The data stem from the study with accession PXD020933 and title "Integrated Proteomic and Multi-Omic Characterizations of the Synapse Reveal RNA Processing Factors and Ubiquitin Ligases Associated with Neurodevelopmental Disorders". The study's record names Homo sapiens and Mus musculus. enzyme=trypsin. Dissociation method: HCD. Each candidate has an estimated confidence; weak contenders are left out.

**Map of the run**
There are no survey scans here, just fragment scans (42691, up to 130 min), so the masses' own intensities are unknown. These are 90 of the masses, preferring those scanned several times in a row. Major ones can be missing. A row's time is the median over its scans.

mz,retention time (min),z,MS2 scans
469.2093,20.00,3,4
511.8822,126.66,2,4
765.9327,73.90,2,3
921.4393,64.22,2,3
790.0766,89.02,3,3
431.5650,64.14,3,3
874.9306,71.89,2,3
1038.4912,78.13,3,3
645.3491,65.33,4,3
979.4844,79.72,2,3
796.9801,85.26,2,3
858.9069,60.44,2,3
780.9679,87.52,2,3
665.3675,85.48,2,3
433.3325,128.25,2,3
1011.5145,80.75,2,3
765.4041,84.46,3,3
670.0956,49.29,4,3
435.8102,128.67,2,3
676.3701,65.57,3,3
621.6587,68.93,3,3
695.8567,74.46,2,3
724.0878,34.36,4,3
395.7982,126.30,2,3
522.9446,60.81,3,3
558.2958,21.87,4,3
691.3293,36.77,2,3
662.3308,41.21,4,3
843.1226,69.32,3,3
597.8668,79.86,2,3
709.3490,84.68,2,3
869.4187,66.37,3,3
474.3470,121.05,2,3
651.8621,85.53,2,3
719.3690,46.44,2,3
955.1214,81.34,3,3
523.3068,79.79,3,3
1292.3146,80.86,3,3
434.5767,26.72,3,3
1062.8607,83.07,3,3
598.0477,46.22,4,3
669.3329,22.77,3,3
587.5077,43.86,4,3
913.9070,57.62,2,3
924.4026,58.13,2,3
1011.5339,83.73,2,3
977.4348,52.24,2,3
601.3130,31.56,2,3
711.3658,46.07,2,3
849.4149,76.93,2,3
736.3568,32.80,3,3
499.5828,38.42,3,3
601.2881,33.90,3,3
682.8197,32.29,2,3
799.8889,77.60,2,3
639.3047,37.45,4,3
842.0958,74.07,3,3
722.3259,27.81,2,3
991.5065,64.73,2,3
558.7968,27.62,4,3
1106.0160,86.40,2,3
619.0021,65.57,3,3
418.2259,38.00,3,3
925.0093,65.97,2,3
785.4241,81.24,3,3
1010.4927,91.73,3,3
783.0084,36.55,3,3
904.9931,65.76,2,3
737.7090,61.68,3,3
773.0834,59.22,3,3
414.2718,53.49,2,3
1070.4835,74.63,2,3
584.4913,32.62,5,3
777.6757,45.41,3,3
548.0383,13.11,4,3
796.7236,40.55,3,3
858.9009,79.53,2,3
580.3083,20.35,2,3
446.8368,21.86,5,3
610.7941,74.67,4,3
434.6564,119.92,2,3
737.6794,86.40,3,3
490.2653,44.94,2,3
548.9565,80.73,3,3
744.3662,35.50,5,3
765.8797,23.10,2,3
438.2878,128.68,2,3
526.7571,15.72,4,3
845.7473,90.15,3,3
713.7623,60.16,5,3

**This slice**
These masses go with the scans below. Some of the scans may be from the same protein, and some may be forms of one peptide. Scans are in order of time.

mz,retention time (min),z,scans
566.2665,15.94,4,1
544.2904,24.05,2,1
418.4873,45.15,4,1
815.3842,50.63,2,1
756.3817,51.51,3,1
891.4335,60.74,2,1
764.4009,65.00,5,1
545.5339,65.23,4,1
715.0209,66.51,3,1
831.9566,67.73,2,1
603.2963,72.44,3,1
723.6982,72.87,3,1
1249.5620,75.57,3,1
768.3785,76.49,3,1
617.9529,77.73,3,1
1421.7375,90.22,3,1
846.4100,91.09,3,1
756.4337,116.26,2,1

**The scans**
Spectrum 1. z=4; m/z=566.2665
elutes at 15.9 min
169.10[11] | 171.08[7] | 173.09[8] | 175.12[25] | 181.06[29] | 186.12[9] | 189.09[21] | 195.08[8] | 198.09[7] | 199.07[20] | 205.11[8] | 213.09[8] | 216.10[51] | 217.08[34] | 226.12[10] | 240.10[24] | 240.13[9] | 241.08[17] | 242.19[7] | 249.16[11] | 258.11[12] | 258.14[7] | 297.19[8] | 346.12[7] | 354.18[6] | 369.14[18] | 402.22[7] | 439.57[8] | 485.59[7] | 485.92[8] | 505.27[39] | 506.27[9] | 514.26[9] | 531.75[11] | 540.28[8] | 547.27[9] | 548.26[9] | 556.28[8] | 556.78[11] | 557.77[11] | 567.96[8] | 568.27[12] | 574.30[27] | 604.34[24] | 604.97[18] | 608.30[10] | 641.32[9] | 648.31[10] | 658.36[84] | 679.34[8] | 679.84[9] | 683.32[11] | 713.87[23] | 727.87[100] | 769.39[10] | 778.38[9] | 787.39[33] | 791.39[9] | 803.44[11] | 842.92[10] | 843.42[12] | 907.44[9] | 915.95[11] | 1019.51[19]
Likeliest peptide: SQSEEQEEPAKTDQAVSKDR
How sure: near certain, 99%
From: Calcium-independent phospholipase A2-gamma (PNPLA8, Q9NP80)
Peak annotations:
169.10[11] y4+++ | 171.08[7] ? | 173.09[8] ? | 175.12[25] y1+ | 181.06[29] ? | 186.12[9] ? | 189.09[21] internal-SE-CO | 195.08[8] ? | 198.09[7] b2-H2O+ | 199.07[20] b2-NH3+ | 205.11[8] ? | 213.09[8] ? | 216.10[51] b2+ | 217.08[34] internal-SE | 226.12[10] ? | 240.10[24] internal-EQ-H2O | 240.13[9] internal-AVS-H2O | 241.08[17] ? | 242.19[7] ? | 249.16[11] ? | 258.11[12] internal-EQ | 258.14[7] internal-AVS | 297.19[8] internal-PAK | 346.12[7] internal-SEE | 354.18[6] ? | 369.14[18] ? | 402.22[7] y7++ | 439.57[8] ? | 485.59[7] ? | 485.92[8] ? | 505.27[39] y4+ | 506.27[9] ? | 514.26[9] ? | 531.75[11] ? | 540.28[8] ? | 547.27[9] ? | 548.26[9] ? | 556.28[8] ? | 556.78[11] ? | 557.77[11] ? | 567.96[8] ? | 568.27[12] ? | 574.30[27] y10++ | 604.34[24] y5+ | 604.97[18] ? | 608.30[10] ? | 641.32[9] internal-PAKTDQ | 648.31[10] ? | 658.36[84] y12++ | 679.34[8] ? | 679.84[9] ? | 683.32[11] ? | 713.87[23] y13-H2O++ | 727.87[100] ? | 769.39[10] ? | 778.38[9] y14-H2O++ | 787.39[33] y14++ | 791.39[9] ? | 803.44[11] y7+ | 842.92[10] y15-NH3++ | 843.42[12] y15-NH3++ M+1 | 907.44[9] y16-NH3++ | 915.95[11] y16++ | 1019.51[19] y9+

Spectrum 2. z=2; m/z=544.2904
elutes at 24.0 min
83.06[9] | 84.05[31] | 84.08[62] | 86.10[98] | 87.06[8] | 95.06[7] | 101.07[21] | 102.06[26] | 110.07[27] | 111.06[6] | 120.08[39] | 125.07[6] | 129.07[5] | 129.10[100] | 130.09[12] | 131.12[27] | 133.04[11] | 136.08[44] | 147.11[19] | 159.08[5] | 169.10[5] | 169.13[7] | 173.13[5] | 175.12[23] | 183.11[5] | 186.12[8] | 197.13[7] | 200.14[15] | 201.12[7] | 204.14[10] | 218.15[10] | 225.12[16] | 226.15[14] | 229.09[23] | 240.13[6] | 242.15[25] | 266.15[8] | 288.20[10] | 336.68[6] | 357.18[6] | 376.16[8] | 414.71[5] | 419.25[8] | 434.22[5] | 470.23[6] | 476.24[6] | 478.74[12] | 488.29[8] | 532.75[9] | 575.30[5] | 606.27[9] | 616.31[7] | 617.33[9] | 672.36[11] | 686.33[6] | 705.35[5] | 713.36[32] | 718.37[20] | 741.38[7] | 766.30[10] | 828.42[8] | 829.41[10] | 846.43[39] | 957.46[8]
Likeliest peptide: LQQTEAELR
How sure: very likely, 95%
From: Valine--tRNA ligase (VARS1, P26640)
Peak annotations:
83.06[9] ? | 84.05[31] Imm-E-H2O | 84.08[62] ? | 86.10[98] Imm-L/I | 87.06[8] ? | 95.06[7] ? | 101.07[21] Imm-Q | 102.06[26] Imm-E | 110.07[27] ? | 111.06[6] ? | 120.08[39] ? | 125.07[6] ? | 129.07[5] ? | 129.10[100] ? | 130.09[12] ? | 131.12[27] ? | 133.04[11] ? | 136.08[44] ? | 147.11[19] ? | 159.08[5] ? | 169.10[5] ? | 169.13[7] ? | 173.13[5] ? | 175.12[23] y1+ | 183.11[5] ? | 186.12[8] ? | 197.13[7] ? | 200.14[15] ? | 201.12[7] ? | 204.14[10] ? | 218.15[10] ? | 225.12[16] b2-NH3+ | 226.15[14] ? | 229.09[23] ? | 240.13[6] ? | 242.15[25] b2+ | 266.15[8] ? | 288.20[10] y2+ | 336.68[6] ? | 357.18[6] ? | 376.16[8] ? | 414.71[5] y7-H2O++ | 419.25[8] ? | 434.22[5] ? | 470.23[6] ? | 476.24[6] ? | 478.74[12] y8-H2O++ | 488.29[8] y4+ | 532.75[9] ? | 575.30[5] ? | 606.27[9] ? | 616.31[7] ? | 617.33[9] y5+ | 672.36[11] ? | 686.33[6] ? | 705.35[5] ? | 713.36[32] ? | 718.37[20] y6+ | 741.38[7] ? | 766.30[10] ? | 828.42[8] y7-H2O+ | 829.41[10] y7-NH3+ | 846.43[39] y7+ | 957.46[8] y8-NH3+

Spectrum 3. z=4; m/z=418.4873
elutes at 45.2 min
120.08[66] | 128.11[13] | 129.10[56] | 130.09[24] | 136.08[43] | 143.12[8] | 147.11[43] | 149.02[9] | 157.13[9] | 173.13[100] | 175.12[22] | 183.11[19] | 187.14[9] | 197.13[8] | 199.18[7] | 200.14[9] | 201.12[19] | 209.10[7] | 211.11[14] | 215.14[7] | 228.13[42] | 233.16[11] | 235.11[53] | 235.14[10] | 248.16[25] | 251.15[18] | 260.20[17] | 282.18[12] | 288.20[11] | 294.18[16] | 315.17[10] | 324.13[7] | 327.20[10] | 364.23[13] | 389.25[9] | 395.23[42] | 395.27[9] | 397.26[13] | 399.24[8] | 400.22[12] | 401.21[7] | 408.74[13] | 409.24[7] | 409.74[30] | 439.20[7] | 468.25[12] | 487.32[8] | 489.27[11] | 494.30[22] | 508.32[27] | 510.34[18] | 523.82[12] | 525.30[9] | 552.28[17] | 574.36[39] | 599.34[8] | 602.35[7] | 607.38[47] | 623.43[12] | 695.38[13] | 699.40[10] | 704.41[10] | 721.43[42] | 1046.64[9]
Likeliest peptide: SITDAHPPGTAILHIK
How sure: very likely, 90%
From: Vacuolar protein sorting-associated protein 8 homolog (VPS8, Q8N3P4)
Peak annotations:
120.08[66] ? | 128.11[13] ? | 129.10[56] y1-H2O+ | 130.09[24] y1-NH3+ | 136.08[43] ? | 143.12[8] ? | 147.11[43] y1+ | 149.02[9] ? | 157.13[9] ? | 173.13[100] a2+ | 175.12[22] ? | 183.11[19] b2-H2O+ | 187.14[9] ? | 197.13[8] ? | 199.18[7] ? | 200.14[9] ? | 201.12[19] b2+ | 209.10[7] ? | 211.11[14] ? | 215.14[7] ? | 228.13[42] ? | 233.16[11] ? | 235.11[53] ? | 235.14[10] ? | 248.16[25] ? | 251.15[18] ? | 260.20[17] y2+ | 282.18[12] ? | 288.20[11] ? | 294.18[16] ? | 315.17[10] ? | 324.13[7] internal-DAH | 327.20[10] ? | 364.23[13] internal-ILH | 389.25[9] y7-H2O++ | 395.23[42] ? | 395.27[9] ? | 397.26[13] y3+ | 399.24[8] ? | 400.22[12] ? | 401.21[7] ? | 408.74[13] ? | 409.24[7] ? | 409.74[30] ? | 439.20[7] ? | 468.25[12] ? | 487.32[8] ? | 489.27[11] ? | 494.30[22] ? | 508.32[27] ? | 510.34[18] y4+ | 523.82[12] y10++ | 525.30[9] ? | 552.28[17] ? | 574.36[39] ? | 599.34[8] ? | 602.35[7] ? | 607.38[47] ? | 623.43[12] y5+ | 695.38[13] ? | 699.40[10] ? | 704.41[10] ? | 721.43[42] ? | 1046.64[9] y10+

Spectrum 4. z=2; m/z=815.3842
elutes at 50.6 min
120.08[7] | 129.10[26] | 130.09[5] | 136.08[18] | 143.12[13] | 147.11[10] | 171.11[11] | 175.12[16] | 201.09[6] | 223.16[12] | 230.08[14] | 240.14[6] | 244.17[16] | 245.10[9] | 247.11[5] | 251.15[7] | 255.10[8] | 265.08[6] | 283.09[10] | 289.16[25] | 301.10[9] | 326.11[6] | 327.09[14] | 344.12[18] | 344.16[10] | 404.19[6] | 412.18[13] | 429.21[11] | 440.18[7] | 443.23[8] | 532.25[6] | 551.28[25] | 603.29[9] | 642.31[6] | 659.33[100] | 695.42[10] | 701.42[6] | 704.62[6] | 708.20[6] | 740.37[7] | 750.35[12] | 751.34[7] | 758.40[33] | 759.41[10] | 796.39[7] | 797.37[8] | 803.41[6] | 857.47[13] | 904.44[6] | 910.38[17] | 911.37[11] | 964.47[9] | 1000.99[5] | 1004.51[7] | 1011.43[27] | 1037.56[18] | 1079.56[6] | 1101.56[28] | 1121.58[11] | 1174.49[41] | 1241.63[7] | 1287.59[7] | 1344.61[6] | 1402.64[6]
Likeliest peptide: GIEDNPM[Oxidation]VVPLC[Carbamidomethyl]NR
How sure: very likely, 90%
From: Valine--tRNA ligase (VARS1, P26640)
Peak annotations:
120.08[7] ? | 129.10[26] ? | 130.09[5] ? | 136.08[18] ? | 143.12[13] a2+ | 147.11[10] ? | 171.11[11] b2+ | 175.12[16] y1+ | 201.09[6] ? | 223.16[12] ? | 230.08[14] ? | 240.14[6] ? | 244.17[16] ? | 245.10[9] ? | 247.11[5] ? | 251.15[7] ? | 255.10[8] ? | 265.08[6] ? | 283.09[10] ? | 289.16[25] y2+ | 301.10[9] ? | 326.11[6] ? | 327.09[14] ? | 344.12[18] ? | 344.16[10] internal-PM[Oxidation]V | 404.19[6] ? | 412.18[13] ? | 429.21[11] ? | 440.18[7] ? | 443.23[8] internal-PM[Oxidation]VV | 532.25[6] ? | 551.28[25] y9++ | 603.29[9] ? | 642.31[6] y5-NH3+ | 659.33[100] y5+ | 695.42[10] ? | 701.42[6] ? | 704.62[6] ? | 708.20[6] ? | 740.37[7] ? | 750.35[12] ? | 751.34[7] ? | 758.40[33] y6+ | 759.41[10] ? | 796.39[7] ? | 797.37[8] ? | 803.41[6] ? | 857.47[13] y7+ | 904.44[6] ? | 910.38[17] ? | 911.37[11] ? | 964.47[9] ? | 1000.99[5] ? | 1004.51[7] y8+ | 1011.43[27] ? | 1037.56[18] y9-CH4SO+ | 1079.56[6] ? | 1101.56[28] y9+ | 1121.58[11] ? | 1174.49[41] ? | 1241.63[7] ? | 1287.59[7] ? | 1344.61[6] ? | 1402.64[6] ?

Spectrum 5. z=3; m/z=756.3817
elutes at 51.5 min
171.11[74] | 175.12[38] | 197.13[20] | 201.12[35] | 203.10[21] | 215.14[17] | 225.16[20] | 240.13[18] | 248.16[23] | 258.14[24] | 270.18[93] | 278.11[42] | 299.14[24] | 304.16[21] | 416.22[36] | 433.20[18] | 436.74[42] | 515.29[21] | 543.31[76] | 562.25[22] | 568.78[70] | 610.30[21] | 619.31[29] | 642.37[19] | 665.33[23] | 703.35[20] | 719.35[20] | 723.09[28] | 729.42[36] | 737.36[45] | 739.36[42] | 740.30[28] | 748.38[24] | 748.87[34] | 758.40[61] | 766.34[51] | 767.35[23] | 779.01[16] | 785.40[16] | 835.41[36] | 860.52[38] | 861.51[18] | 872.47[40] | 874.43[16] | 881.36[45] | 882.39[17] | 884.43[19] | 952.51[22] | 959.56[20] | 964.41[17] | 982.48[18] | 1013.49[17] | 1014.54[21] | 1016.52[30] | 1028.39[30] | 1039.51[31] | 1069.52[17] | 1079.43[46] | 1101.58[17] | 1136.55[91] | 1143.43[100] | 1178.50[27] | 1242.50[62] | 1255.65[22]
Likeliest peptide: LHEQTQFQGPSGDLSVPAVEK
How sure: very likely, 90%
From: Regulating synaptic membrane exocytosis protein 2 (RIMS2, Q9UQ26)
Peak annotations:
171.11[74] ? | 175.12[38] ? | 197.13[20] ? | 201.12[35] ? | 203.10[21] ? | 215.14[17] ? | 225.16[20] ? | 240.13[18] ? | 248.16[23] ? | 258.14[24] y2-H2O+ | 270.18[93] ? | 278.11[42] ? | 299.14[24] ? | 304.16[21] ? | 416.22[36] ? | 433.20[18] ? | 436.74[42] ? | 515.29[21] ? | 543.31[76] y5+ | 562.25[22] ? | 568.78[70] ? | 610.30[21] ? | 619.31[29] ? | 642.37[19] ? | 665.33[23] ? | 703.35[20] ? | 719.35[20] b6-H2O+ | 723.09[28] ? | 729.42[36] y7+ | 737.36[45] b6+ | 739.36[42] ? | 740.30[28] ? | 748.38[24] ? | 748.87[34] ? | 758.40[61] ? | 766.34[51] ? | 767.35[23] ? | 779.01[16] ? | 785.40[16] ? | 835.41[36] ? | 860.52[38] ? | 861.51[18] ? | 872.47[40] ? | 874.43[16] ? | 881.36[45] ? | 882.39[17] ? | 884.43[19] b7+ | 952.51[22] ? | 959.56[20] ? | 964.41[17] ? | 982.48[18] ? | 1013.49[17] ? | 1014.54[21] y10+ | 1016.52[30] ? | 1028.39[30] ? | 1039.51[31] ? | 1069.52[17] b9+ | 1079.43[46] ? | 1101.58[17] y11+ | 1136.55[91] ? | 1143.43[100] ? | 1178.50[27] ? | 1242.50[62] ? | 1255.65[22] y13+
Probably mixed in: GLVVDM[Oxidation]DGFEEER/2 at m/z 756.34, with b2+ 171.11, y1+ 175.12, b3+ 270.18, y2+ 304.16, y3+ 433.20, y4+ 562.25, y6+ 766.34, y9+ 1143.43, y10+ 1242.50

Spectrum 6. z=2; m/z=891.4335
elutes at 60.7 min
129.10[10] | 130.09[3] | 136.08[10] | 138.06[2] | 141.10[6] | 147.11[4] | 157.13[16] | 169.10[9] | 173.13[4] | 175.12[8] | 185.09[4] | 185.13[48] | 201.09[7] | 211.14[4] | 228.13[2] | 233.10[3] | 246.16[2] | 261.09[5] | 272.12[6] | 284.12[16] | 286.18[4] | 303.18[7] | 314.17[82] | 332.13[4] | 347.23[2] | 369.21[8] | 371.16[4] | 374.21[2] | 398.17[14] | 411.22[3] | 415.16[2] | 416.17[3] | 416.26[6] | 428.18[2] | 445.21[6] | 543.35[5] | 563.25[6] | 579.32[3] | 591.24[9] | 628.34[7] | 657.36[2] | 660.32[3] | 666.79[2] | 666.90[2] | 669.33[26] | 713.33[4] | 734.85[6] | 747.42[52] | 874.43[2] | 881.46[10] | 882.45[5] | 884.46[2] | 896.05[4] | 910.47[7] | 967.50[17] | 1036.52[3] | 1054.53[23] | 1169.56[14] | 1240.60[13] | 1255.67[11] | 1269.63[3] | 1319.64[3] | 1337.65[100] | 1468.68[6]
Likeliest peptide: LAEMPADSGYPAYLGAR
How sure: near certain, 99%
From: V-type proton ATPase catalytic subunit A (ATP6V1A, P38606)
Peak annotations:
129.10[10] ? | 130.09[3] ? | 136.08[10] Imm-Y | 138.06[2] ? | 141.10[6] internal-PA-CO | 147.11[4] ? | 157.13[16] a2+ | 169.10[9] internal-PA | 173.13[4] ? | 175.12[8] y1+ | 185.09[4] ? | 185.13[48] b2+ | 201.09[7] internal-AE | 211.14[4] ? | 228.13[2] ? | 233.10[3] internal-EM-CO | 246.16[2] y2+ | 261.09[5] internal-EM | 272.12[6] ? | 284.12[16] internal-PAD | 286.18[4] a3+ | 303.18[7] y3+ | 314.17[82] b3+ | 332.13[4] internal-AEM | 347.23[2] ? | 369.21[8] ? | 371.16[4] internal-PADS | 374.21[2] ? | 398.17[14] ? | 411.22[3] ? | 415.16[2] internal-MPAD | 416.17[3] ? | 416.26[6] y4+ | 428.18[2] internal-PADSG | 445.21[6] b4+ | 543.35[5] ? | 563.25[6] ? | 579.32[3] y5+ | 591.24[9] internal-PADSGY | 628.34[7] ? | 657.36[2] ? | 660.32[3] y13-H2O++ | 666.79[2] ? | 666.90[2] ? | 669.33[26] y13++ | 713.33[4] ? | 734.85[6] y14++ | 747.42[52] y7+ | 874.43[2] ? | 881.46[10] ? | 882.45[5] ? | 884.46[2] ? | 896.05[4] ? | 910.47[7] y8+ | 967.50[17] y9+ | 1036.52[3] y10-H2O+ | 1054.53[23] y10+ | 1169.56[14] y11+ | 1240.60[13] y12+ | 1255.67[11] ? | 1269.63[3] ? | 1319.64[3] y13-H2O+ | 1337.65[100] y13+ | 1468.68[6] y14+

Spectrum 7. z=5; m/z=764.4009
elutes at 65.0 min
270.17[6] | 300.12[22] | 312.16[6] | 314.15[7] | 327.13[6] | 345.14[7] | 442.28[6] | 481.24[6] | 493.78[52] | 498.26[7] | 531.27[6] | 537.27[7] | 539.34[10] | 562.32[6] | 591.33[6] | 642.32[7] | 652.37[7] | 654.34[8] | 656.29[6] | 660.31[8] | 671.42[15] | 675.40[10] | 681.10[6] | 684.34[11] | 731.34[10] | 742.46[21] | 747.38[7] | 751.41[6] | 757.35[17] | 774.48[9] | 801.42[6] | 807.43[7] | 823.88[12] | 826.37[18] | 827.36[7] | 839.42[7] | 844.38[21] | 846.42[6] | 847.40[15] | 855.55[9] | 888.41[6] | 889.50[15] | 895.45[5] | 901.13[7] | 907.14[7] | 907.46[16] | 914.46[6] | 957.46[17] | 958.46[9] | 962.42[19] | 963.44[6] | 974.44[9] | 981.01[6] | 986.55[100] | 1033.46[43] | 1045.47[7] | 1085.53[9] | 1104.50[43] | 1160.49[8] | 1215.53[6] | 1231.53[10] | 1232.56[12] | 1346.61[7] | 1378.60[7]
Likeliest peptide: SPDPGILAYKPGSESVHTVDKPTSPSAIPDVLQVSTK
How sure: very likely, 90%
From: Calcium-independent phospholipase A2-gamma (PNPLA8, Q9NP80)
Peak annotations:
270.17[6] ? | 300.12[22] b3+ | 312.16[6] internal-PDV | 314.15[7] ? | 327.13[6] ? | 345.14[7] ? | 442.28[6] ? | 481.24[6] ? | 493.78[52] y9++ | 498.26[7] ? | 531.27[6] ? | 537.27[7] ? | 539.34[10] ? | 562.32[6] y5+ | 591.33[6] ? | 642.32[7] ? | 652.37[7] internal-PDVLQV | 654.34[8] ? | 656.29[6] ? | 660.31[8] ? | 671.42[15] ? | 675.40[10] y6+ | 681.10[6] ? | 684.34[11] b20+++ | 731.34[10] ? | 742.46[21] ? | 747.38[7] ? | 751.41[6] b8+ | 757.35[17] ? | 774.48[9] y7+ | 801.42[6] ? | 807.43[7] ? | 823.88[12] ? | 826.37[18] ? | 827.36[7] ? | 839.42[7] ? | 844.38[21] ? | 846.42[6] ? | 847.40[15] ? | 855.55[9] ? | 888.41[6] ? | 889.50[15] y8+ | 895.45[5] ? | 901.13[7] ? | 907.14[7] ? | 907.46[16] ? | 914.46[6] b9+ | 957.46[17] ? | 958.46[9] ? | 962.42[19] ? | 963.44[6] ? | 974.44[9] ? | 981.01[6] ? | 986.55[100] y9+ | 1033.46[43] ? | 1045.47[7] ? | 1085.53[9] ? | 1104.50[43] ? | 1160.49[8] ? | 1215.53[6] ? | 1231.53[10] ? | 1232.56[12] ? | 1346.61[7] ? | 1378.60[7] ?

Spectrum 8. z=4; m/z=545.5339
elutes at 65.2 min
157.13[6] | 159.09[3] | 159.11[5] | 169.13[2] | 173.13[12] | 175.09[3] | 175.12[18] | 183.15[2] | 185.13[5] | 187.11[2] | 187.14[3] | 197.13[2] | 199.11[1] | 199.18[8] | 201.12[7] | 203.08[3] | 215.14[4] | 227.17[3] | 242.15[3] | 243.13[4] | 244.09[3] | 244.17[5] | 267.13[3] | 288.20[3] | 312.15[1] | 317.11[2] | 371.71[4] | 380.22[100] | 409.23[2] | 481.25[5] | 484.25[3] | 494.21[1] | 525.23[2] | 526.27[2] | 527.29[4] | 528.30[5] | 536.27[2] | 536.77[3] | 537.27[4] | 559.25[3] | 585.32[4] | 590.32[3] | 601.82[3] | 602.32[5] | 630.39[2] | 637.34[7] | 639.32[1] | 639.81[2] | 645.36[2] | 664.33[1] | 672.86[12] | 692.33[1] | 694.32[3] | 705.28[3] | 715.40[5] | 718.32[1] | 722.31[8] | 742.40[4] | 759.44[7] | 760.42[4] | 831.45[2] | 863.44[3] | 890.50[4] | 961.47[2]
Likeliest peptide: MALENYLAALQSDPPRPHR
How sure: near certain, 99%
From: Amyloid beta precursor like protein 2 (APLP2, Q06481)
Peak annotations:
157.13[6] internal-AL-CO | 159.09[3] ? | 159.11[5] ? | 169.13[2] ? | 173.13[12] ? | 175.09[3] a2+ | 175.12[18] y1+ | 183.15[2] ? | 185.13[5] internal-AL | 187.11[2] ? | 187.14[3] ? | 197.13[2] ? | 199.11[1] ? | 199.18[8] ? | 201.12[7] ? | 203.08[3] b2+ | 215.14[4] internal-LE-CO | 227.17[3] ? | 242.15[3] internal-LQ | 243.13[4] internal-LE | 244.09[3] internal-EN | 244.17[5] ? | 267.13[3] ? | 288.20[3] ? | 312.15[1] ? | 317.11[2] ? | 371.71[4] y6-NH3++ | 380.22[100] y6++ | 409.23[2] y3+ | 481.25[5] y8++ | 484.25[3] ? | 494.21[1] ? | 525.23[2] ? | 526.27[2] ? | 527.29[4] ? | 528.30[5] ? | 536.27[2] y9-H2O++ | 536.77[3] y9-NH3++ | 537.27[4] ? | 559.25[3] b5+ | 585.32[4] internal-PPRPH | 590.32[3] ? | 601.82[3] y10++ | 602.32[5] y10++ M+1 | 630.39[2] ? | 637.34[7] y11++ | 639.32[1] ? | 639.81[2] ? | 645.36[2] y5-NH3+ | 664.33[1] ? | 672.86[12] y12++ | 692.33[1] ? | 694.32[3] a6+ | 705.28[3] b6-NH3+ | 715.40[5] ? | 718.32[1] ? | 722.31[8] b6+ | 742.40[4] y6-NH3+ | 759.44[7] y6+ | 760.42[4] ? | 831.45[2] ? | 863.44[3] ? | 890.50[4] ? | 961.47[2] ?

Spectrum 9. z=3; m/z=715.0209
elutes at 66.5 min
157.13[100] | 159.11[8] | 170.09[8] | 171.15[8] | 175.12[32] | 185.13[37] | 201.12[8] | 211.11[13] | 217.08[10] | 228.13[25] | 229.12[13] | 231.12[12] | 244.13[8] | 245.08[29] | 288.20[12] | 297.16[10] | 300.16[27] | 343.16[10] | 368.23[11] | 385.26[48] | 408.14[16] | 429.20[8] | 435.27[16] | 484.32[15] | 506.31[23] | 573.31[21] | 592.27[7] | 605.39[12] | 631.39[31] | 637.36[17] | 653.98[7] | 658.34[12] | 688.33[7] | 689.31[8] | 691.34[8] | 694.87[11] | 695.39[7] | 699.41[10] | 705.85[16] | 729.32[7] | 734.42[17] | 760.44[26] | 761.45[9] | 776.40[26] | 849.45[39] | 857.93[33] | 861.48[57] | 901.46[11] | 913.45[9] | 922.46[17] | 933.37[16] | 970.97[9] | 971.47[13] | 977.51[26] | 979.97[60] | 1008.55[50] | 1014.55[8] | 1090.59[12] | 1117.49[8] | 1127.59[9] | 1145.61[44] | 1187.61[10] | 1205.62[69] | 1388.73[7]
Likeliest peptide: ALDEYYDKHFTEFVPLR
How sure: near certain, 99%
From: V-type proton ATPase catalytic subunit A (ATP6V1A, P38606)
Peak annotations:
157.13[100] a2+ | 159.11[8] ? | 170.09[8] ? | 171.15[8] ? | 175.12[32] y1+ | 185.13[37] b2+ | 201.12[8] internal-LD-CO | 211.11[13] ? | 217.08[10] internal-DE-CO | 228.13[25] ? | 229.12[13] internal-LD | 231.12[12] ? | 244.13[8] internal-DK | 245.08[29] internal-DE | 288.20[12] y2+ | 297.16[10] ? | 300.16[27] b3+ | 343.16[10] ? | 368.23[11] y3-NH3+ | 385.26[48] y3+ | 408.14[16] internal-DEY | 429.20[8] b4+ | 435.27[16] ? | 484.32[15] y4+ | 506.31[23] ? | 573.31[21] y9++ | 592.27[7] ? | 605.39[12] ? | 631.39[31] y5+ | 637.36[17] y10++ | 653.98[7] ? | 658.34[12] ? | 688.33[7] ? | 689.31[8] ? | 691.34[8] ? | 694.87[11] y11++ | 695.39[7] ? | 699.41[10] ? | 705.85[16] ? | 729.32[7] ? | 734.42[17] ? | 760.44[26] y6+ | 761.45[9] ? | 776.40[26] y12++ | 849.45[39] ? | 857.93[33] y13++ | 861.48[57] y7+ | 901.46[11] ? | 913.45[9] y14-H2O++ | 922.46[17] y14++ | 933.37[16] ? | 970.97[9] y15-H2O++ | 971.47[13] y15-H2O++ M+1 | 977.51[26] ? | 979.97[60] y15++ | 1008.55[50] y8+ | 1014.55[8] ? | 1090.59[12] ? | 1117.49[8] b9-H2O+ | 1127.59[9] y9-H2O+ | 1145.61[44] y9+ | 1187.61[10] ? | 1205.62[69] ? | 1388.73[7] y11+

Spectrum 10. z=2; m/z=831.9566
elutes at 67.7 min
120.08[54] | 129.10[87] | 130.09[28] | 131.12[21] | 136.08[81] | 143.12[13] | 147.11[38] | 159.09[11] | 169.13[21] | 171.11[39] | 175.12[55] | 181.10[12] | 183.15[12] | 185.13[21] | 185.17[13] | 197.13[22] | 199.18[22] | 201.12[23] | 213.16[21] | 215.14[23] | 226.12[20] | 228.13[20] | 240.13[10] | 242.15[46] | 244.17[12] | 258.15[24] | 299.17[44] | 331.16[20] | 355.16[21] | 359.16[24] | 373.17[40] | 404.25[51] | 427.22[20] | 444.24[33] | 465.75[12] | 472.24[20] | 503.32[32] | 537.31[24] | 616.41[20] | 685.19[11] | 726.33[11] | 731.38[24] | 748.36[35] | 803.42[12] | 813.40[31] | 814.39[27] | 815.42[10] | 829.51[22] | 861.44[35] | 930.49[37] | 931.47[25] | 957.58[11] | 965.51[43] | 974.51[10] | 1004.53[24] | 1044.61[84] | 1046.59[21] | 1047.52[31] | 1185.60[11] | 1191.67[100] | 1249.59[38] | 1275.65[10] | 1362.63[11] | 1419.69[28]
Likeliest peptide: LGSDVFSQNVIVGTVK
How sure: near certain, 99%
From: Calcium-independent phospholipase A2-gamma (PNPLA8, Q9NP80)
Peak annotations:
120.08[54] Imm-F | 129.10[87] y1-H2O+ | 130.09[28] y1-NH3+ | 131.12[21] ? | 136.08[81] ? | 143.12[13] a2+ | 147.11[38] y1+ | 159.09[11] ? | 169.13[21] ? | 171.11[39] b2+ | 175.12[55] ? | 181.10[12] ? | 183.15[12] ? | 185.13[21] ? | 185.17[13] ? | 197.13[22] ? | 199.18[22] ? | 201.12[23] ? | 213.16[21] ? | 215.14[23] ? | 226.12[20] ? | 228.13[20] ? | 240.13[10] b3-H2O+ | 242.15[46] ? | 244.17[12] ? | 258.15[24] b3+ | 299.17[44] ? | 331.16[20] ? | 355.16[21] b4-H2O+ | 359.16[24] internal-GSDV | 373.17[40] b4+ | 404.25[51] y4+ | 427.22[20] ? | 444.24[33] a5+ | 465.75[12] ? | 472.24[20] b5+ | 503.32[32] y5+ | 537.31[24] ? | 616.41[20] y6+ | 685.19[11] ? | 726.33[11] ? | 731.38[24] ? | 748.36[35] ? | 803.42[12] ? | 813.40[31] ? | 814.39[27] ? | 815.42[10] ? | 829.51[22] y8+ | 861.44[35] ? | 930.49[37] ? | 931.47[25] ? | 957.58[11] y9+ | 965.51[43] ? | 974.51[10] ? | 1004.53[24] ? | 1044.61[84] y10+ | 1046.59[21] ? | 1047.52[31] b10+ | 1185.60[11] ? | 1191.67[100] y11+ | 1249.59[38] ? | 1275.65[10] ? | 1362.63[11] ? | 1419.69[28] ?
Probably mixed in: LQGIC[Carbamidomethyl]DLLTQTENR/2 at m/z 830.92, with y1+ 175.12, b2+ 242.15, b3+ 299.17, y6+ 748.36, y7+ 861.44, y10+ 1249.59, y12+ 1419.69

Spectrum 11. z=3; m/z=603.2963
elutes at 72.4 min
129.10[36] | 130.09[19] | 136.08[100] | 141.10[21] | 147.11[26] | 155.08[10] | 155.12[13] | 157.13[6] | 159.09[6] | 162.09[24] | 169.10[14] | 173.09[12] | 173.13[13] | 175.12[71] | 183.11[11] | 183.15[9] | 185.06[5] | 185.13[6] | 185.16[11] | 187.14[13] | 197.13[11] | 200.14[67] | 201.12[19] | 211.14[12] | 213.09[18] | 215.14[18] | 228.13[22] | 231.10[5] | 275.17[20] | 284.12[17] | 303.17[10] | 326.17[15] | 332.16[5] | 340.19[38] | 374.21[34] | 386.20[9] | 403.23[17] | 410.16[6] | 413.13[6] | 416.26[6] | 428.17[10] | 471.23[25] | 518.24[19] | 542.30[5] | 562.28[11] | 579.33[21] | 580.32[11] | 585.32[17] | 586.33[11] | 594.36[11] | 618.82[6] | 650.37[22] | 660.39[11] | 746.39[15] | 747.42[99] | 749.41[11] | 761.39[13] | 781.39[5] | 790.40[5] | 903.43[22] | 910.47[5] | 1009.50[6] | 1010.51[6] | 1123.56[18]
Compared with scan 6, the neutral mass is about 26.01 Da heavier. The peaks in common include scan 6's y1+, y3+, y4+, y5+, y7+ and y8+. Moved by the same mass: scan 6's b2+ to 211.14, b3+ to 340.19, b4+ to 471.23.
Likeliest peptide: [Delta:H(2)C(2)]-LAEMPADSGYPAYLGAR
How sure: very likely, 90%
From: V-type proton ATPase catalytic subunit A (ATP6V1A, P38606)
Peak annotations:
129.10[36] ? | 130.09[19] ? | 136.08[100] Imm-Y | 141.10[21] ? | 147.11[26] ? | 155.08[10] ? | 155.12[13] ? | 157.13[6] ? | 159.09[6] ? | 162.09[24] ? | 169.10[14] ? | 173.09[12] ? | 173.13[13] ? | 175.12[71] y1+ | 183.11[11] ? | 183.15[9] a2+ | 185.06[5] ? | 185.13[6] ? | 185.16[11] ? | 187.14[13] ? | 197.13[11] ? | 200.14[67] ? | 201.12[19] ? | 211.14[12] b2+ | 213.09[18] ? | 215.14[18] ? | 228.13[22] ? | 231.10[5] ? | 275.17[20] ? | 284.12[17] internal-PAD | 303.17[10] y3+ | 326.17[15] ? | 332.16[5] internal-YPA | 340.19[38] b3+ | 374.21[34] y7++ | 386.20[9] ? | 403.23[17] ? | 410.16[6] ? | 413.13[6] ? | 416.26[6] y4+ | 428.17[10] internal-PADSG | 471.23[25] b4+ | 518.24[19] ? | 542.30[5] ? | 562.28[11] ? | 579.33[21] y5+ | 580.32[11] ? | 585.32[17] ? | 586.33[11] ? | 594.36[11] ? | 618.82[6] ? | 650.37[22] y6+ | 660.39[11] ? | 746.39[15] ? | 747.42[99] y7+ | 749.41[11] ? | 761.39[13] ? | 781.39[5] ? | 790.40[5] ? | 903.43[22] ? | 910.47[5] y8+ | 1009.50[6] ? | 1010.51[6] ? | 1123.56[18] ?

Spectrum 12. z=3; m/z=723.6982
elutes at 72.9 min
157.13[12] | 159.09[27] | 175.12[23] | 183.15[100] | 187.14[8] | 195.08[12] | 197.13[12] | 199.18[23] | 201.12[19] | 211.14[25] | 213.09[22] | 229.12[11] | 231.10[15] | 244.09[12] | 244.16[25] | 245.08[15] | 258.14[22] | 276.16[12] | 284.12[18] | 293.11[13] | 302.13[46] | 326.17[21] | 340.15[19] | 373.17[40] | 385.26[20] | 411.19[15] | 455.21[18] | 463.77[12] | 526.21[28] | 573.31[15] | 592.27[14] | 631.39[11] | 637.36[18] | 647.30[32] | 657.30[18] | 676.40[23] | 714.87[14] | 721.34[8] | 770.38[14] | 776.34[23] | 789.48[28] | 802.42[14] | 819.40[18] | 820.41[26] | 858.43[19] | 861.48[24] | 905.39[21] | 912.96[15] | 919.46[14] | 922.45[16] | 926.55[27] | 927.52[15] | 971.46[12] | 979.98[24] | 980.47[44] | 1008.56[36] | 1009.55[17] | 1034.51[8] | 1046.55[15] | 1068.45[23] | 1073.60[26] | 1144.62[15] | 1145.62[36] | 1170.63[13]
Compared with scan 9, the neutral mass is about 26.03 Da heavier. Shared peaks include that scan's y5+, y7+, y8+, y9+, y9++, y10++, y14++ and y15++.
Likeliest peptide: [Delta:H(2)C(2)]-ALDEYYDKHFTEFVPLR
How sure: very likely, 85%
From: V-type proton ATPase catalytic subunit A (ATP6V1A, P38606)
Peak annotations:
157.13[12] ? | 159.09[27] ? | 175.12[23] y1+ | 183.15[100] a2+ | 187.14[8] ? | 195.08[12] ? | 197.13[12] ? | 199.18[23] ? | 201.12[19] ? | 211.14[25] b2+ | 213.09[22] ? | 229.12[11] ? | 231.10[15] ? | 244.09[12] ? | 244.16[25] ? | 245.08[15] ? | 258.14[22] ? | 276.16[12] ? | 284.12[18] ? | 293.11[13] ? | 302.13[46] ? | 326.17[21] b3+ | 340.15[19] ? | 373.17[40] ? | 385.26[20] y3+ | 411.19[15] ? | 455.21[18] b4+ | 463.77[12] ? | 526.21[28] ? | 573.31[15] y9++ | 592.27[14] ? | 631.39[11] y5+ | 637.36[18] y10++ | 647.30[32] ? | 657.30[18] ? | 676.40[23] ? | 714.87[14] ? | 721.34[8] ? | 770.38[14] ? | 776.34[23] ? | 789.48[28] ? | 802.42[14] ? | 819.40[18] ? | 820.41[26] ? | 858.43[19] ? | 861.48[24] y7+ | 905.39[21] ? | 912.96[15] ? | 919.46[14] ? | 922.45[16] y14++ | 926.55[27] ? | 927.52[15] ? | 971.46[12] y15-NH3++ | 979.98[24] y15++ | 980.47[44] ? | 1008.56[36] y8+ | 1009.55[17] ? | 1034.51[8] ? | 1046.55[15] ? | 1068.45[23] ? | 1073.60[26] ? | 1144.62[15] ? | 1145.62[36] y9+ | 1170.63[13] ?

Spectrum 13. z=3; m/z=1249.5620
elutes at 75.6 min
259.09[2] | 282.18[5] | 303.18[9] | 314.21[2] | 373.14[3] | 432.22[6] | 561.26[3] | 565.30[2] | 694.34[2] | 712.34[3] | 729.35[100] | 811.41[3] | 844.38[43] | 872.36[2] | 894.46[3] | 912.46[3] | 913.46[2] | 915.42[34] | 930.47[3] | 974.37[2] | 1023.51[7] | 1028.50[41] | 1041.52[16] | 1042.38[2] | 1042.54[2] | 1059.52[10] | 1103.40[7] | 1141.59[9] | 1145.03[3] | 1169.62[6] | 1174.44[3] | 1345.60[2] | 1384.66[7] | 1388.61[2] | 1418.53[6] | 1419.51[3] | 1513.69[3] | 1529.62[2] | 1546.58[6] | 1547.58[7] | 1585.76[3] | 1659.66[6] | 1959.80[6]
Likeliest peptide: not identified

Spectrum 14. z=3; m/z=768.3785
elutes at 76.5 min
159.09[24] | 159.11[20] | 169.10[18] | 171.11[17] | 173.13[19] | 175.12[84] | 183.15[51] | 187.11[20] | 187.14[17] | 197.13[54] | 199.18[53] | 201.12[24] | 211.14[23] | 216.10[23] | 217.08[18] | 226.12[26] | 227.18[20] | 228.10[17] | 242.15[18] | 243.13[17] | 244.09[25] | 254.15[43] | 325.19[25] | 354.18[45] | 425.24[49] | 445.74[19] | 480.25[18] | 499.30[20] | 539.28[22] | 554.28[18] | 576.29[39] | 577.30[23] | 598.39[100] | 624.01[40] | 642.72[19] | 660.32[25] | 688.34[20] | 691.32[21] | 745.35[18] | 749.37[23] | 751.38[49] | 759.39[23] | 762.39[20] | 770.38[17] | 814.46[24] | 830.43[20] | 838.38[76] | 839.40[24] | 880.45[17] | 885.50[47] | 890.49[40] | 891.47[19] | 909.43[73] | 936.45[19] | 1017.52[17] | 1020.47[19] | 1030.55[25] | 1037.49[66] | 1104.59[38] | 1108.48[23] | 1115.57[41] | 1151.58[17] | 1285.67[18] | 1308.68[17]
Likeliest peptide: GTSEPVLDPQQIQAFDQLC[Carbamidomethyl]R at M+1
How sure: very likely, 90%
From: Vacuolar protein sorting-associated protein 8 homolog (VPS8, Q8N3P4)
Peak annotations:
159.09[24] ? | 159.11[20] ? | 169.10[18] ? | 171.11[17] ? | 173.13[19] ? | 175.12[84] y1+ | 183.15[51] ? | 187.11[20] ? | 187.14[17] ? | 197.13[54] ? | 199.18[53] ? | 201.12[24] ? | 211.14[23] ? | 216.10[23] ? | 217.08[18] ? | 226.12[26] ? | 227.18[20] ? | 228.10[17] b3-H2O+ | 242.15[18] ? | 243.13[17] ? | 244.09[25] ? | 254.15[43] ? | 325.19[25] ? | 354.18[45] internal-PQQ | 425.24[49] internal-PVLD | 445.74[19] ? | 480.25[18] ? | 499.30[20] ? | 539.28[22] ? | 554.28[18] ? | 576.29[39] y4+ | 577.30[23] ? | 598.39[100] ? | 624.01[40] ? | 642.72[19] ? | 660.32[25] ? | 688.34[20] ? | 691.32[21] y5+ | 745.35[18] ? | 749.37[23] ? | 751.38[49] ? | 759.39[23] ? | 762.39[20] parent-NH3+++ | 770.38[17] ? | 814.46[24] ? | 830.43[20] ? | 838.38[76] y6+ | 839.40[24] ? | 880.45[17] ? | 885.50[47] ? | 890.49[40] ? | 891.47[19] ? | 909.43[73] y7+ | 936.45[19] ? | 1017.52[17] ? | 1020.47[19] y8-NH3+ | 1030.55[25] ? | 1037.49[66] y8+ | 1104.59[38] ? | 1108.48[23] ? | 1115.57[41] ? | 1151.58[17] ? | 1285.67[18] ? | 1308.68[17] ?

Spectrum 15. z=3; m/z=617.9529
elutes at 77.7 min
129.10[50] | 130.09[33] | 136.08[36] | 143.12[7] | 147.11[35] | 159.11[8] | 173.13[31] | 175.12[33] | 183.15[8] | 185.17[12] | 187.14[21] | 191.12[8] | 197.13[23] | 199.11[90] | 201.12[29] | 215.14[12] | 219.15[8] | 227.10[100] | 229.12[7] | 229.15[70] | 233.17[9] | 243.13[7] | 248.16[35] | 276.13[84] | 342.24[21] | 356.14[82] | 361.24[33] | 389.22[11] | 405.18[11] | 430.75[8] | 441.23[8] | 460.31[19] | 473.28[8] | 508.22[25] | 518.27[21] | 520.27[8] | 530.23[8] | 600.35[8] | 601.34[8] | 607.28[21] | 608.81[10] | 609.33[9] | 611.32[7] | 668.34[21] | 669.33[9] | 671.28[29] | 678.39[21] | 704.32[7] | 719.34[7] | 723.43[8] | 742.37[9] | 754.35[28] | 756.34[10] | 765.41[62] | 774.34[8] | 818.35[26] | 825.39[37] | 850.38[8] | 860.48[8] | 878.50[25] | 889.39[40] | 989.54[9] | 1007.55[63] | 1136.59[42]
Likeliest peptide: TVGM[Oxidation]LSNMIAFYDM[Oxidation]AR
How sure: near certain, 99%
From: V-type proton ATPase catalytic subunit A (ATP6V1A, P38606)
Peak annotations:
129.10[50] ? | 130.09[33] ? | 136.08[36] Imm-Y | 143.12[7] ? | 147.11[35] ? | 159.11[8] ? | 173.13[31] a2+ | 175.12[33] y1+ | 183.15[8] ? | 185.17[12] ? | 187.14[21] ? | 191.12[8] ? | 197.13[23] ? | 199.11[90] ? | 201.12[29] b2+ | 215.14[12] ? | 219.15[8] ? | 227.10[100] ? | 229.12[7] ? | 229.15[70] ? | 233.17[9] ? | 243.13[7] ? | 248.16[35] ? | 276.13[84] ? | 342.24[21] ? | 356.14[82] ? | 361.24[33] ? | 389.22[11] ? | 405.18[11] b4+ | 430.75[8] ? | 441.23[8] ? | 460.31[19] ? | 473.28[8] ? | 508.22[25] y4+ | 518.27[21] b5+ | 520.27[8] ? | 530.23[8] ? | 600.35[8] ? | 601.34[8] ? | 607.28[21] y5-CH4SO+ | 608.81[10] ? | 609.33[9] ? | 611.32[7] ? | 668.34[21] ? | 669.33[9] ? | 671.28[29] y5+ | 678.39[21] ? | 704.32[7] ? | 719.34[7] b7+ | 723.43[8] ? | 742.37[9] ? | 754.35[28] y6-CH4SO+ | 756.34[10] ? | 765.41[62] ? | 774.34[8] ? | 818.35[26] y6+ | 825.39[37] y7-CH4SO+ | 850.38[8] b8+ | 860.48[8] ? | 878.50[25] ? | 889.39[40] y7+ | 989.54[9] ? | 1007.55[63] ? | 1136.59[42] ?

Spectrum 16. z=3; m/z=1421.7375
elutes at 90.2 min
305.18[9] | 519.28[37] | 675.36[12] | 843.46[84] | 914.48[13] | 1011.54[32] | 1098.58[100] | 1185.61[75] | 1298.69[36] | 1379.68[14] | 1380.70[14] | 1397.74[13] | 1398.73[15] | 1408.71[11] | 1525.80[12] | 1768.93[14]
Likeliest peptide: no reliable match

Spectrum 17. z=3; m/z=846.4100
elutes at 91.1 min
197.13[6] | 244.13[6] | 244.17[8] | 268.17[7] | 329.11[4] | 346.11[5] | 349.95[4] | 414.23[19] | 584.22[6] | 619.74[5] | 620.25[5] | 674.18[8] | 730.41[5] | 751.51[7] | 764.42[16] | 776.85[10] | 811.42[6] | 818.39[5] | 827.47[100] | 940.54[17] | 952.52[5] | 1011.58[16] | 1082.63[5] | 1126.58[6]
Likeliest peptide: YRC[Carbamidomethyl]VSDSQC[Carbamidomethyl]GPERLPGGGILTGR at M+2
How sure: toss-up, 40%
Lower-ranked matches: YRC[Carbamidomethyl]VSDSQ[Deamidated]C[Carbamidomethyl]GPERLPGGGILTGR at M+1 (long shot, 20%)
Either deamidation, or the instrument picked a heavier isotope.
From: P2X purinoceptor 3 (P2RX3, P56373), if the peptide is right
Peak annotations for the leading candidate:
197.13[6] ? | 244.13[6] ? | 244.17[8] ? | 268.17[7] internal-LPG | 329.11[4] ? | 346.11[5] ? | 349.95[4] ? | 414.23[19] y9++ | 584.22[6] ? | 619.74[5] ? | 620.25[5] ? | 674.18[8] ? | 730.41[5] y8+ | 751.51[7] ? | 764.42[16] ? | 776.85[10] ? | 811.42[6] ? | 818.39[5] ? | 827.47[100] y9+ | 940.54[17] y10+ | 952.52[5] ? | 1011.58[16] ? | 1082.63[5] ? | 1126.58[6] ?

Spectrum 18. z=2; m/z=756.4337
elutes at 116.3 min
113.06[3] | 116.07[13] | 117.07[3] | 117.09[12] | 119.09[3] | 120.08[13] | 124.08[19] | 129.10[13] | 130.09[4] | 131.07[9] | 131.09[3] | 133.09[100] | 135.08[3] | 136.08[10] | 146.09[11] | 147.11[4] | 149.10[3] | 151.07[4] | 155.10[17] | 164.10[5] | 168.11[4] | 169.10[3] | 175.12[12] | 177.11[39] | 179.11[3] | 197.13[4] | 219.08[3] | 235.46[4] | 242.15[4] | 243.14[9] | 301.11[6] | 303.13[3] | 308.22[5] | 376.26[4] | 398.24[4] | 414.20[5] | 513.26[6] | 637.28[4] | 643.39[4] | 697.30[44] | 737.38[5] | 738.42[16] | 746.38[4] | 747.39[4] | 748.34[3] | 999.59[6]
Likeliest peptide: unidentified

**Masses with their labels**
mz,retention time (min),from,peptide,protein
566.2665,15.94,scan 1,SQSEEQEEPAKTDQAVSKDR,PNPLA8
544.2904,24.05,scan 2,LQQTEAELR,VARS1
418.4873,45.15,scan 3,SITDAHPPGTAILHIK,VPS8
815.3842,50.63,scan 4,GIEDNPM[Oxidation]VVPLC[Carbamidomethyl]NR,VARS1
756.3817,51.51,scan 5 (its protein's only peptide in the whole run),LHEQTQFQGPSGDLSVPAVEK,RIMS2 (rests on one peptide)
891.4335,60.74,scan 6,LAEMPADSGYPAYLGAR,ATP6V1A
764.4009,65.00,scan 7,SPDPGILAYKPGSESVHTVDKPTSPSAIPDVLQVSTK,PNPLA8
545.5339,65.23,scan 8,MALENYLAALQSDPPRPHR,APLP2
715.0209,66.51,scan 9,ALDEYYDKHFTEFVPLR,ATP6V1A
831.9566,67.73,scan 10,LGSDVFSQNVIVGTVK,PNPLA8
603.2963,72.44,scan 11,[Delta:H(2)C(2)]-LAEMPADSGYPAYLGAR,ATP6V1A
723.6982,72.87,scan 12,[Delta:H(2)C(2)]-ALDEYYDKHFTEFVPLR,ATP6V1A
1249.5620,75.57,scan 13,unassigned,-
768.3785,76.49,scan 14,GTSEPVLDPQQIQAFDQLC[Carbamidomethyl]R at M+1,VPS8
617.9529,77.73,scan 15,TVGM[Oxidation]LSNMIAFYDM[Oxidation]AR,ATP6V1A
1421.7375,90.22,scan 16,unassigned,-
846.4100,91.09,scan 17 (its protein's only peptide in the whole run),YRC[Carbamidomethyl]VSDSQC[Carbamidomethyl]GPERLPGGGILTGR at M+2 (only a guess),"P2RX3, if the peptide is right (rests on one peptide)"
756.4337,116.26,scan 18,unassigned,-

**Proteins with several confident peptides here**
- Scans 1, 7 and 10: 3 peptides of Calcium-independent phospholipase A2-gamma (PNPLA8, Q9NP80). These scans cover residues 248-284, 319-338 and 509-524 of its 782 residues.
- Scans 2 and 4: 2 peptides of Valine--tRNA ligase (VARS1, P26640). These scans cover residues 652-665 and 1243-1251 of its 1264 residues.
- Scans 3 and 14: 2 peptides of Vacuolar protein sorting-associated protein 8 homolog (VPS8, Q8N3P4). These scans cover residues 236-251 and 1353-1372 of its 1428 residues.
- Scans 6, 9, 11, 12 and 15: 3 peptides of V-type proton ATPase catalytic subunit A (ATP6V1A, P38606). These scans cover residues 365-381, 460-476 and 537-552 of its 617 residues.